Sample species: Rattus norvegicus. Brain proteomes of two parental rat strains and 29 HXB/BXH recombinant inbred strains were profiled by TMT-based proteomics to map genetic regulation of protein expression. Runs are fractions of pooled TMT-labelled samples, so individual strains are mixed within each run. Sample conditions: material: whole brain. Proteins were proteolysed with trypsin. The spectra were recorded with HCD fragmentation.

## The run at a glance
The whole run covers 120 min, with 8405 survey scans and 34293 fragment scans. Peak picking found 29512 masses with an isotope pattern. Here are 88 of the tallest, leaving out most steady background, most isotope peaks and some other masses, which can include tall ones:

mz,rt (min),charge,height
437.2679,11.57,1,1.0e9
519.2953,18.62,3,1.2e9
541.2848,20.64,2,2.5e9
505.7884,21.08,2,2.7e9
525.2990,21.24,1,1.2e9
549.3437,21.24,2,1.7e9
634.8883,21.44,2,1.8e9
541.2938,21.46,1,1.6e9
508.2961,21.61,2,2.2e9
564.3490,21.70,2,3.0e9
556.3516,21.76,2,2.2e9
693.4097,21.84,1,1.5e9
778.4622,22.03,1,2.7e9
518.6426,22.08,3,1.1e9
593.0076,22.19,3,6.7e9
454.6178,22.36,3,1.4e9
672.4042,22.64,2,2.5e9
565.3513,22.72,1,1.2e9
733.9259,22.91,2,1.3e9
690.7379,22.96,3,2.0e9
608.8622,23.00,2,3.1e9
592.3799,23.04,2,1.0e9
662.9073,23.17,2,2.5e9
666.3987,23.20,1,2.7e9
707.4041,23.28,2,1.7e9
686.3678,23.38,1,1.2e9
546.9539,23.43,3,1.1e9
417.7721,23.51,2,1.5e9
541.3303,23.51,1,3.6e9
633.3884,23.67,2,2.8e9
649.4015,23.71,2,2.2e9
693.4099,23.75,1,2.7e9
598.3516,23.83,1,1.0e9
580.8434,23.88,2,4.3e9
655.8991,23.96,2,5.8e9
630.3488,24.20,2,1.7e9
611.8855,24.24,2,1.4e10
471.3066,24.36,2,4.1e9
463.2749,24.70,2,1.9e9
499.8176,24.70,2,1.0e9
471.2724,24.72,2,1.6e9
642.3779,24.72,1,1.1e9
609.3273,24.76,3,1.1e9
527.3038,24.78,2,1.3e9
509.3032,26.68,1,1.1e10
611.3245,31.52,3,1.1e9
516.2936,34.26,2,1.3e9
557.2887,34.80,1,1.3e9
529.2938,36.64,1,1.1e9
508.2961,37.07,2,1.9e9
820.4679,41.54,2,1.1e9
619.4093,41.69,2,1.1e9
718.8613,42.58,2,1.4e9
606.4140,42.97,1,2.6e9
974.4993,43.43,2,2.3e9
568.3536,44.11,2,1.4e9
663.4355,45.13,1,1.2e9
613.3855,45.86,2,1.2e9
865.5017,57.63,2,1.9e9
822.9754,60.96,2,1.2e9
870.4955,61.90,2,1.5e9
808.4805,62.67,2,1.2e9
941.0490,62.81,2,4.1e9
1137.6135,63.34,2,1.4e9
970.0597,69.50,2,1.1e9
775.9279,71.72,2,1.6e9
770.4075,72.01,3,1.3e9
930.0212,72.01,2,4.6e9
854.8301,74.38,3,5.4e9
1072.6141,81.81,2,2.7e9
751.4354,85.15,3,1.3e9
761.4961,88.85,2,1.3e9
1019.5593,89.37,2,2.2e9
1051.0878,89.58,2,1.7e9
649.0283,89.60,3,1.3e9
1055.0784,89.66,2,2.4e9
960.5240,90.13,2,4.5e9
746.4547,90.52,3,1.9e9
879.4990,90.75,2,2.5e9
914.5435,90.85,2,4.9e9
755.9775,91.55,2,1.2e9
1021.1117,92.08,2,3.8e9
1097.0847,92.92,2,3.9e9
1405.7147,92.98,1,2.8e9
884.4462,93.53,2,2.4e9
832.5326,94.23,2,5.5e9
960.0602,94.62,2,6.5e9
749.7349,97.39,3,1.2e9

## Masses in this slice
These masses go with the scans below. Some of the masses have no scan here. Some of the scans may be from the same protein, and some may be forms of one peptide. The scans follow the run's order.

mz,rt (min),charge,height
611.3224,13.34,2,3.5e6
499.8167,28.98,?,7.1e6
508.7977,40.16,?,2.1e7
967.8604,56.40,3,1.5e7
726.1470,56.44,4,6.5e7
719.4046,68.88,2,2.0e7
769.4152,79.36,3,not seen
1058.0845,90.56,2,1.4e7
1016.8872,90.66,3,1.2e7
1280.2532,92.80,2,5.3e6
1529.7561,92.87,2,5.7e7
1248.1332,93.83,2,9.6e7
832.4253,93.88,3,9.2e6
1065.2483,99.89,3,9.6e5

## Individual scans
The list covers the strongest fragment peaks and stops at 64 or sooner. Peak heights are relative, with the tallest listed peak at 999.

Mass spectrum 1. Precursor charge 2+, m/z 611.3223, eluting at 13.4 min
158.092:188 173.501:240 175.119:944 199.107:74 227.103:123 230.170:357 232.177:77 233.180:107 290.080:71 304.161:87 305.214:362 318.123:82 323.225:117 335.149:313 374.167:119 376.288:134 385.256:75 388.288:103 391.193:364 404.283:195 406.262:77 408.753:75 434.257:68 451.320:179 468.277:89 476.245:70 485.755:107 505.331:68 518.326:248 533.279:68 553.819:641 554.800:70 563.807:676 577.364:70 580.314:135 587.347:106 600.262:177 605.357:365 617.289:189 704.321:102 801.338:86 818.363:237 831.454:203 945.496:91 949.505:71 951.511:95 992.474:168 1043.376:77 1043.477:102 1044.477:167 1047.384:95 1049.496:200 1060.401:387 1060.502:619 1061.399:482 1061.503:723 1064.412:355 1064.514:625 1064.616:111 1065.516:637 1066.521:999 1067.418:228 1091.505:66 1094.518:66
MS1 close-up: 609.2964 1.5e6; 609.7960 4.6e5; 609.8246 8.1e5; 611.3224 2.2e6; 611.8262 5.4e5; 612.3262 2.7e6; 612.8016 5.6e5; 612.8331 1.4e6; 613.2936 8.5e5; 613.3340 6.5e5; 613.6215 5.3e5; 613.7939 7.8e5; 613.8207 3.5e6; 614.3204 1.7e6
What each peak is:
* 175.119 = y1
* 605.357 = b3
* 391.193 = y3
* 305.214 = whole tag
* 518.326 = b2
* 818.363 = y7
* 831.454 = b5
* 404.283 = b1
* 617.289 = y5
* 158.092 = y1-NH3
* 600.262 = y5-NH3
* 376.288 = a1
* 374.167 = y3-NH3
* 587.347 = b3-H2O
* 704.321 = y6
* 304.161 = y2
* 801.338 = y7-NH3
* 577.364 = a3
ID: (+304.21)-VNSPESER
Confidence: 90%

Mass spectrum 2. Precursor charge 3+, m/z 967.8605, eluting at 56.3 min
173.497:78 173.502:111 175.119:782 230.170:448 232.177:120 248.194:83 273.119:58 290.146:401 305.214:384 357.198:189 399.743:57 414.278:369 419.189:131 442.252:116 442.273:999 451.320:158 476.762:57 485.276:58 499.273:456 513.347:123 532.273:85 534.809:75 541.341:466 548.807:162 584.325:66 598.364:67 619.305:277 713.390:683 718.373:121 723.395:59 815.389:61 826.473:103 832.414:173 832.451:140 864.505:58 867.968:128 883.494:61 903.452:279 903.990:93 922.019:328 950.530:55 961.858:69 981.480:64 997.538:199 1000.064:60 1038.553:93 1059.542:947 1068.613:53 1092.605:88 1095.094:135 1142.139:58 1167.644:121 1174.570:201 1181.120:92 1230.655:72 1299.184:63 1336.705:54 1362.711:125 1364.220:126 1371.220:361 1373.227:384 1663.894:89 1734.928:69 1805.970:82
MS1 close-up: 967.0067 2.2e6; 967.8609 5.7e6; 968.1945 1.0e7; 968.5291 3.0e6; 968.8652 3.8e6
What each peak is:
* 442.273 = b1
* 1059.542 = y10
* 175.119 = y1
* 713.390 = b4
* 541.341 = b2
* 499.273 = b7++
* 290.146 = y2
* 305.214 = whole tag
* 414.278 = a1
* 922.019 = b13++
* 903.452 = y8
* 619.305 = y5
* 1174.570 = y11
* 997.538 = b7
* 357.198 = b4++
* 832.414 = y7
* 548.807 = b8++
* 832.451 = y13++
* 1095.094 = y19++
* 419.189 = y3
* 867.968 = y14++
* 1364.220 = b22++
* 513.347 = a2
* 1167.644 = b9
* 718.373 = y6
* 442.252 = b6++
* 826.473 = b5
* 1038.553 = y18++
* 1181.120 = y21++
* 1663.894 = y13
* 1092.605 = b17++
* 532.273 = y4
* 1805.970 = y15
* 1230.655 = y22++
* 1734.928 = y14
* 961.858 = precursor-H2O+++
* 598.364 = b3
* 584.325 = b9++
* 883.494 = b6
* 815.389 = y7-NH3
* 1000.064 = b15++
* 273.119 = y2-NH3
* 864.505 = b12++
* 1142.139 = b18++
* 950.530 = b14++
ID: (+304.21)-HVGDLGNVAAGK(+304.21)DGVANVSIEDR
Confidence: 99%

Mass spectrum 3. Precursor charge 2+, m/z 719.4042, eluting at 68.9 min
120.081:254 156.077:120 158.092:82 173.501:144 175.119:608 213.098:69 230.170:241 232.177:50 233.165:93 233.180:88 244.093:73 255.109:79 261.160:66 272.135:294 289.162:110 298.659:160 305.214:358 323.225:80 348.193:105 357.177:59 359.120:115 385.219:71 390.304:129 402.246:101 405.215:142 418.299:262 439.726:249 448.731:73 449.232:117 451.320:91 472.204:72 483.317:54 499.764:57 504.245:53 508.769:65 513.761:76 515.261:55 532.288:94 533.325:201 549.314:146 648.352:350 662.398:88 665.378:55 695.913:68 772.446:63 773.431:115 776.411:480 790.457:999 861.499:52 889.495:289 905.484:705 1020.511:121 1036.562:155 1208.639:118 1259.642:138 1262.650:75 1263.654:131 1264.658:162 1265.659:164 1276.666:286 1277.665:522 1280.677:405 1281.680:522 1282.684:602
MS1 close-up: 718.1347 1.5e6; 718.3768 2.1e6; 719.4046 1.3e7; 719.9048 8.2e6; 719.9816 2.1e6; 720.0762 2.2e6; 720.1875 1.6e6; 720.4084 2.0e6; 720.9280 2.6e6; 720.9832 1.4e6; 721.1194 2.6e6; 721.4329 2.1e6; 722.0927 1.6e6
What each peak is:
* 790.457 = y6
* 905.484 = y7
* 175.119 = y1
* 776.411 = b4
* 305.214 = whole tag
* 648.352 = b3
* 272.135 = y2-NH3
* 889.495 = b5
* 418.299 = b1
* 120.081 = imm(F)
* 533.325 = b2
* 1036.562 = b6
* 549.314 = y4
* 390.304 = a1
* 1020.511 = y8
* 773.431 = y6-NH3
* 359.120 = int. DDQ
* 289.162 = y2
* 402.246 = y3
* 532.288 = y4-NH3
* 233.165 = int. IF-CO
* 662.398 = y5
* 158.092 = y1-NH3
* 244.093 = int. DQ
* 472.204 = int. DDQI
* 385.219 = y3-NH3
* 261.160 = int. IF
* 357.177 = int. DQI
* 504.245 = int. DQIF
* 861.499 = a5
ID: (+304.21)-LDDQIFLNR
Confidence: 99%

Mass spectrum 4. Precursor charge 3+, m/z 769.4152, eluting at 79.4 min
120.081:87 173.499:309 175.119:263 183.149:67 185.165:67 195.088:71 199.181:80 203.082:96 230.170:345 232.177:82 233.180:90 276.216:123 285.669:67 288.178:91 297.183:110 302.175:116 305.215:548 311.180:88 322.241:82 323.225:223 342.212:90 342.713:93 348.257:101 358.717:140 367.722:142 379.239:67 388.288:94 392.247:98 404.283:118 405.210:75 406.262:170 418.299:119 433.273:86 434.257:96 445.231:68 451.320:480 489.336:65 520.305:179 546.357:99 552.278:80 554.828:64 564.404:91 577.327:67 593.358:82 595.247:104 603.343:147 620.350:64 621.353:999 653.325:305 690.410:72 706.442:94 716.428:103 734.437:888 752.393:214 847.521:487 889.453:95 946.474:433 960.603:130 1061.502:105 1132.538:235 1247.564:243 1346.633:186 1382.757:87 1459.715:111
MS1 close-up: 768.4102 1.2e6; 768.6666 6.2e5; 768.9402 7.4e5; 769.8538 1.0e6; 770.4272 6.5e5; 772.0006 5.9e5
What each peak is:
* 621.353 = b3
* 734.437 = b4
* 305.215 = whole tag
* 847.521 = b5
* 946.474 = y8
* 653.325 = y5
* 175.119 = y1
* 1247.564 = y11
* 1132.538 = y10
* 752.393 = y6
* 1346.633 = y12
* 520.305 = b2
* 406.262 = b1
* 603.343 = b3-H2O
* 960.603 = b6
* 1459.715 = y13
* 1061.502 = y9
* 716.428 = b4-H2O
* 889.453 = y7
* 706.442 = a4
* 120.081 = imm(F)
* 593.358 = a3
* 552.278 = y4
* 405.210 = y3
* 195.088 = int. GH
* 445.231 = y7++
ID: (+304.21)-TNTIILVDADGHVTFTER
Confidence: 99%

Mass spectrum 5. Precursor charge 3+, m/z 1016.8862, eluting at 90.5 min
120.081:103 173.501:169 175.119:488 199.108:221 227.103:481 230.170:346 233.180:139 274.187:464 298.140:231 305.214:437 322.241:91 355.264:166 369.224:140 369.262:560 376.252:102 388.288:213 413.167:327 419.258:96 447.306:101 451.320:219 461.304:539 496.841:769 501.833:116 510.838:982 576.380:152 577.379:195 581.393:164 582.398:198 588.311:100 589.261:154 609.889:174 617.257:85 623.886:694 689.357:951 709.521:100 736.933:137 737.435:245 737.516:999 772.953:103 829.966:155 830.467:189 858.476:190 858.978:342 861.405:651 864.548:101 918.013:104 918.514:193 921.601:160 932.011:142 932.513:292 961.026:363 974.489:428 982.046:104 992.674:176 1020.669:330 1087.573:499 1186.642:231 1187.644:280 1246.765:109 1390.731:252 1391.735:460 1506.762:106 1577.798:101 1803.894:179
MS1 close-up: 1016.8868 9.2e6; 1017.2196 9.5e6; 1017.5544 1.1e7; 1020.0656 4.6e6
What each peak is:
* 737.516 = b1
* 510.838 = b4++
* 689.357 = y6
* 623.886 = b6++
* 861.405 = y8
* 369.262 = b1++
* 461.304 = b3++
* 1087.573 = y10
* 175.119 = y1
* 227.103 = int. PE
* 274.187 = y2
* 305.214 = whole tag
* 974.489 = y9
* 858.978 = b11++ 13C
* 1020.669 = b4
* 413.167 = int. PEAD
* 932.513 = b12++ 13C
* 1187.644 = y11 13C
* 1390.731 = y13
* 298.140 = int. PEA
* 1186.642 = y11
* 199.108 = int. PE-CO
* 858.476 = b11++
* 830.467 = b10++ 13C
* 992.674 = a4
* 921.601 = b3
* 829.966 = b10++
* 932.011 = b12++
* 736.933 = b8++
* 501.833 = b4-H2O++
* 1246.765 = b6
* 120.081 = imm(F)
* 588.311 = y5
* 709.521 = a1
* 617.257 = int. PEADGF
ID: (+304.21)-K(+304.21)PSVPEPEADGFVLLGDTANEVR
Confidence: 99%

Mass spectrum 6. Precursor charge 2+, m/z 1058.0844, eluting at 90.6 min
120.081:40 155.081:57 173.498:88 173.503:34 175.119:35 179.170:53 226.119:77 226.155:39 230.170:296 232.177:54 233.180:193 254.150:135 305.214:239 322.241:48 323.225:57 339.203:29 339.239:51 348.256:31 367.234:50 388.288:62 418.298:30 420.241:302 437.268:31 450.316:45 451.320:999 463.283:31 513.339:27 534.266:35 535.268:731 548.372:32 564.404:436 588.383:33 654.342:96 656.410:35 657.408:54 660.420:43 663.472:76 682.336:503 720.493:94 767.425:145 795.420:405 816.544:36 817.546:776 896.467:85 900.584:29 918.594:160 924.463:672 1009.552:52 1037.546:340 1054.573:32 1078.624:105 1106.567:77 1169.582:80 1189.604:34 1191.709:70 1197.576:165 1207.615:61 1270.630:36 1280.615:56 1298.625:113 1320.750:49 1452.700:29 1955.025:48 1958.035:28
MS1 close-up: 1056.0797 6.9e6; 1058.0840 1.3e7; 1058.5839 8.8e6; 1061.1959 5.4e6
What each peak is:
* 451.320 = y1
* 817.546 = y5
* 535.268 = b2
* 924.463 = b5
* 682.336 = b3
* 564.404 = y2
* 795.420 = b4
* 1037.546 = b6
* 420.241 = b1
* 305.214 = whole tag
* 1197.576 = b7
* 918.594 = y6
* 767.425 = a4
* 254.150 = int. PGV
* 1298.625 = b8
* 1078.624 = y7
* 654.342 = a3
* 720.493 = y4
* 896.467 = a5
* 1169.582 = a7
* 663.472 = y3
* 1191.709 = y8
* 155.081 = int. PG
* 1280.615 = b8-H2O
* 1009.552 = a6
* 367.234 = int. PGVI
* 1320.750 = y9
* 120.081 = imm(F)
* 1270.630 = a8
* 900.584 = y6-H2O
* 1452.700 = b10
ID: (+304.21)-DDFIELC(+57.02)TPGVIK(+304.21)
Confidence: 99%

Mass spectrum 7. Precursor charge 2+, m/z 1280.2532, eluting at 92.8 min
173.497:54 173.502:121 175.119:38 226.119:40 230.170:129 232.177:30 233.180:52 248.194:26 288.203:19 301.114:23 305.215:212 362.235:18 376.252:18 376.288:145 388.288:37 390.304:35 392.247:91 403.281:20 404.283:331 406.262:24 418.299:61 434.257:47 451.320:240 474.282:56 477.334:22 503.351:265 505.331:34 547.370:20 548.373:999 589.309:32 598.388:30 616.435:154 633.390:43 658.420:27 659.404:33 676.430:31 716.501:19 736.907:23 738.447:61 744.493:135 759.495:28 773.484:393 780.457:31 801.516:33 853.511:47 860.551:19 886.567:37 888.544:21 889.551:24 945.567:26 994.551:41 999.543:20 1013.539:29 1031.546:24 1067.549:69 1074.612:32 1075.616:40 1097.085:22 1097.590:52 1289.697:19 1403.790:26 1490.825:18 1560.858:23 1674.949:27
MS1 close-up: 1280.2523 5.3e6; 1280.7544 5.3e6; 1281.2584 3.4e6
What each peak is:
* 548.373 = y2
* 773.484 = y4
* 404.283 = b1
* 503.351 = b2
* 451.320 = y1
* 305.215 = whole tag
* 616.435 = b3
* 376.288 = a1
* 744.493 = b4
* 226.119 = int. PQ
* 1075.616 = b8 13C
* 886.567 = y5
* 801.516 = b5
* 659.404 = y3-NH3
* 1074.612 = b8
* 676.430 = y3
* 658.420 = y3-H2O
* 945.567 = b7
* 1560.858 = b14
* 888.544 = b6
* 1289.697 = b11
* 716.501 = a4
* 860.551 = a6
ID: (+304.21)-VVLQGSGEGTGLSALLPQPK(+304.21)
Confidence: 99%

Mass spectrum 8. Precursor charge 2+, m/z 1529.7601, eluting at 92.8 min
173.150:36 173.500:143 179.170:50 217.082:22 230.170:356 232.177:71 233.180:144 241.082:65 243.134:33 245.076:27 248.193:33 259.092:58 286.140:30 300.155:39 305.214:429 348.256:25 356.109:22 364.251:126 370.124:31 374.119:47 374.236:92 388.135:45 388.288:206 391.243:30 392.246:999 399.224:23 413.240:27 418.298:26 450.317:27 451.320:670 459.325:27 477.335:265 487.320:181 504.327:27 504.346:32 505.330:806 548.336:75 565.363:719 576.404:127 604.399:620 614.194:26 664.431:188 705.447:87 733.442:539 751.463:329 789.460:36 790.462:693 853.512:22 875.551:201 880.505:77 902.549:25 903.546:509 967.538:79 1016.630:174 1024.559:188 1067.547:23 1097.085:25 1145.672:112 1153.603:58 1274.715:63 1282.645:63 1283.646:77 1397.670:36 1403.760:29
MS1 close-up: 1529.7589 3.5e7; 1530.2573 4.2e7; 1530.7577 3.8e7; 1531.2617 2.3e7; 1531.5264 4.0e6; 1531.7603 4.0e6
What each peak is:
* 392.246 = b1
* 505.330 = b2
* 565.363 = y2
* 790.462 = b5
* 451.320 = y1
* 604.399 = b3
* 733.442 = b4
* 903.546 = b6
* 305.214 = whole tag
* 751.463 = y4
* 477.335 = a2
* 875.551 = a6
* 1024.559 = y7
* 664.431 = y3
* 487.320 = b2-H2O
* 1016.630 = b7
* 576.404 = a3
* 364.251 = a1
* 1145.672 = b8
* 705.447 = a4
* 967.538 = y6
* 880.505 = y5
* 1283.646 = y9 13C
* 548.336 = y2-NH3
* 241.082 = int. EE-H2O
* 1282.645 = y9
* 1274.715 = b9
* 259.092 = int. EE
* 1153.603 = y8
* 374.119 = int. EED
* 388.135 = int. EEE
* 300.155 = int. EGI
* 1397.670 = y10
* 243.134 = int. IE
* 370.124 = int. EEE-H2O
* 286.140 = int. VEG
* 1403.760 = b10
* 245.076 = int. ED
* 413.240 = int. EGII
* 399.224 = int. IVEG
* 356.109 = int. EED-H2O
* 217.082 = int. SE
ID: (+304.21)-SIVEGIIEEEEEDEEGSESVNK(+304.21)
Confidence: 99%

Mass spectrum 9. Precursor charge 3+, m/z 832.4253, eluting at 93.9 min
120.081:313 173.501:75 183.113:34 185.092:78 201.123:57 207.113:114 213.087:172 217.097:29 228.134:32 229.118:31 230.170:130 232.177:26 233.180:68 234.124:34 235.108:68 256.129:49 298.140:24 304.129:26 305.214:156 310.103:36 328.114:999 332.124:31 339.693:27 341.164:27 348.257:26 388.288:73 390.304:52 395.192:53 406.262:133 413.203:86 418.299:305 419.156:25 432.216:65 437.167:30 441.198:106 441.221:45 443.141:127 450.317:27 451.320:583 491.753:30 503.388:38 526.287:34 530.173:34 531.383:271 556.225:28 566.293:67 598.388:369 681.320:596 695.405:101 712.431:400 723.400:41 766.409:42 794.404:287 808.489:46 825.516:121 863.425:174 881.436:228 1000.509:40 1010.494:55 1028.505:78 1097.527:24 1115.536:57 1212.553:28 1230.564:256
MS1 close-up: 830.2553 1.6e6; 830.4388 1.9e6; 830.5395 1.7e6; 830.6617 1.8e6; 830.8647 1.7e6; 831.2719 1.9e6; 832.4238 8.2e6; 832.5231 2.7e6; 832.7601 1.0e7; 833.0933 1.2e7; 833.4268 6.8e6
What each peak is:
* 328.114 = int. DPD
* 681.320 = b3
* 451.320 = y1
* 712.431 = y3
* 598.388 = y2
* 120.081 = imm(F)
* 794.404 = b4
* 1230.564 = b8
* 881.436 = b5
* 863.425 = b5-H2O
* 213.087 = int. DP
* 305.214 = whole tag
* 406.262 = b1
* 443.141 = int. DPDD
* 825.516 = y4
* 207.113 = int. SF-CO
* 441.198 = int. PDDL
* 695.405 = y3-NH3
* 1028.505 = b6
* 185.092 = int. DP-CO
* 235.108 = int. SF
* 566.293 = b2
* 201.123 = int. IS
* 1115.536 = b7
* 1010.494 = b6-H2O
* 808.489 = y4-NH3
* 766.409 = a4
* 1000.509 = a6
* 183.113 = int. IS-H2O
* 228.134 = int. LN
* 229.118 = int. DI
* 437.167 = int. SFSD
* 217.097 = int. SF-H2O
* 1212.553 = b8-H2O
* 1097.527 = b7-H2O
ID: (+304.21)-TC(+57.02)DISFSDPDDLLNFK(+304.21)
Confidence: 99%

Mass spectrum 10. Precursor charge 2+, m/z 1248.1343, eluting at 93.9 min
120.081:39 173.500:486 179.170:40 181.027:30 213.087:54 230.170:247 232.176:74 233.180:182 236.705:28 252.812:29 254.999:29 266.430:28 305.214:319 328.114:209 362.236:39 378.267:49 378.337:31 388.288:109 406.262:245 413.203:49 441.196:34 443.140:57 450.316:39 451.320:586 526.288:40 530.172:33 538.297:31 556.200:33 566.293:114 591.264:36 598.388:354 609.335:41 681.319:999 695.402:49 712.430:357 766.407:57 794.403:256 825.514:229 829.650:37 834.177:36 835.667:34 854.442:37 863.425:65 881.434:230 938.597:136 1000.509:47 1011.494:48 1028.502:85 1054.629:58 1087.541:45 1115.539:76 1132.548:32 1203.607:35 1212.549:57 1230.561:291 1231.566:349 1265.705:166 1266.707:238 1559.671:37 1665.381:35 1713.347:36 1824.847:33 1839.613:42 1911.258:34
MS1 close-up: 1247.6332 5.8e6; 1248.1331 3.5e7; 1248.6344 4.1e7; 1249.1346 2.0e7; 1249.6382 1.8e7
The same neutral mass as scan 9, at another charge and at about the same time. Recurring here: scan 9's b5, b6, b7, b8, y1, y2, y3 and y4.
What each peak is:
* 681.319 = b3
* 451.320 = y1
* 712.430 = y3
* 598.388 = y2
* 1231.566 = b8 13C
* 305.214 = whole tag
* 1230.561 = b8
* 794.403 = b4
* 406.262 = b1
* 1266.707 = y8 13C
* 881.434 = b5
* 825.514 = y4
* 328.114 = int. DPD
* 1265.705 = y8
* 938.597 = y5
* 566.293 = b2
* 1028.502 = b6
* 1115.539 = b7
* 863.425 = b5-H2O
* 766.407 = a4
* 1212.549 = b8-H2O
* 443.140 = int. DPDD
* 213.087 = int. DP
* 695.402 = y3-NH3
* 378.267 = a1
* 1000.509 = a6
* 1087.541 = a7
* 120.081 = imm(F)
* 441.196 = int. PDDL
* 538.297 = a2
ID: (+304.21)-TC(+57.02)DISFSDPDDLLNFK(+304.21)
Confidence: 99%

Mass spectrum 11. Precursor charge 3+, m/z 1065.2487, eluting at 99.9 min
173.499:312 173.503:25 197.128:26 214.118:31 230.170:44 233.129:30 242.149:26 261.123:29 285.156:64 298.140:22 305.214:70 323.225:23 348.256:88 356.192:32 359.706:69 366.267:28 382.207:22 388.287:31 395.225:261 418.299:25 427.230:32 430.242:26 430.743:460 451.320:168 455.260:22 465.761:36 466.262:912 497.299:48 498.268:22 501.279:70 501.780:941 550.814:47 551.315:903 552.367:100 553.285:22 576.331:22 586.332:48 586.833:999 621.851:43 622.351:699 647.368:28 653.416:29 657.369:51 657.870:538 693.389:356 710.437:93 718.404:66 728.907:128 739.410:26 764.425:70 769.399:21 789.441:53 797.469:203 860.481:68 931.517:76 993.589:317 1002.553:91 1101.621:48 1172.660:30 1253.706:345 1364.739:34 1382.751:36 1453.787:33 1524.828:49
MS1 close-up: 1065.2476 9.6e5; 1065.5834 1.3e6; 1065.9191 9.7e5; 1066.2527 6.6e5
What each peak is:
* 1253.706 = y9
* 993.589 = y7
* 797.469 = y5
* 451.320 = y1
* 552.367 = y2
* 710.437 = y4
* 1002.553 = b9
* 931.517 = b8
* 305.214 = whole tag
* 860.481 = b7
* 718.404 = b5
* 285.156 = int. AAAA
* 789.441 = b6
* 1524.828 = y12
* 497.299 = y7++
* 1101.621 = b10
* 1382.751 = y10
* 1364.739 = y10-H2O
* 1453.787 = y11
* 214.118 = int. AAA
* 1172.660 = b11
* 653.416 = y3
* 647.368 = b4
* 242.149 = int. AAV
* 298.140 = int. AEP
* 576.331 = b3
ID: (+304.21)-EAAAAAAAAVAAAAAAAAAAEPYPVSGTTK(+304.21)
Confidence: 99%

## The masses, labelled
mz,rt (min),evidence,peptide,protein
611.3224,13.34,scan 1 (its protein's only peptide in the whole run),(+304.21)-VNSPESER,Ttbk1 (rests on one peptide)
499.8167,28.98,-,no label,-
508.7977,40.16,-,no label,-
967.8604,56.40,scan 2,(+304.21)-HVGDLGNVAAGK(+304.21)DGVANVSIEDR,Sod1
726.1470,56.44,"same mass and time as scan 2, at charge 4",(+304.21)-HVGDLGNVAAGK(+304.21)DGVANVSIEDR,Sod1
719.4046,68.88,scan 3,(+304.21)-LDDQIFLNR,Rptor
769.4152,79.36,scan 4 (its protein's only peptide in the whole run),(+304.21)-TNTIILVDADGHVTFTER,Tango2 (rests on one peptide)
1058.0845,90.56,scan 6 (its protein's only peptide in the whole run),(+304.21)-DDFIELC(+57.02)TPGVIK(+304.21),Nr3c1 (rests on one peptide)
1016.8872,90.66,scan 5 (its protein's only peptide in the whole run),(+304.21)-K(+304.21)PSVPEPEADGFVLLGDTANEVR,Umad1 (rests on one peptide)
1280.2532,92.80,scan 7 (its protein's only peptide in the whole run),(+304.21)-VVLQGSGEGTGLSALLPQPK(+304.21),Prcc (rests on one peptide)
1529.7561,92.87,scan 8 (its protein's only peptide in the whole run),(+304.21)-SIVEGIIEEEEEDEEGSESVNK(+304.21),Ppme1 (rests on one peptide)
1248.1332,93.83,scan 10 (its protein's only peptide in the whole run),(+304.21)-TC(+57.02)DISFSDPDDLLNFK(+304.21),Ube2m (rests on one peptide)
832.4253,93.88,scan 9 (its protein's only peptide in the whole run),(+304.21)-TC(+57.02)DISFSDPDDLLNFK(+304.21),Ube2m (rests on one peptide)
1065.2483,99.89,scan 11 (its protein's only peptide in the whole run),(+304.21)-EAAAAAAAAVAAAAAAAAAAEPYPVSGTTK(+304.21),Alkbh5 (rests on one peptide)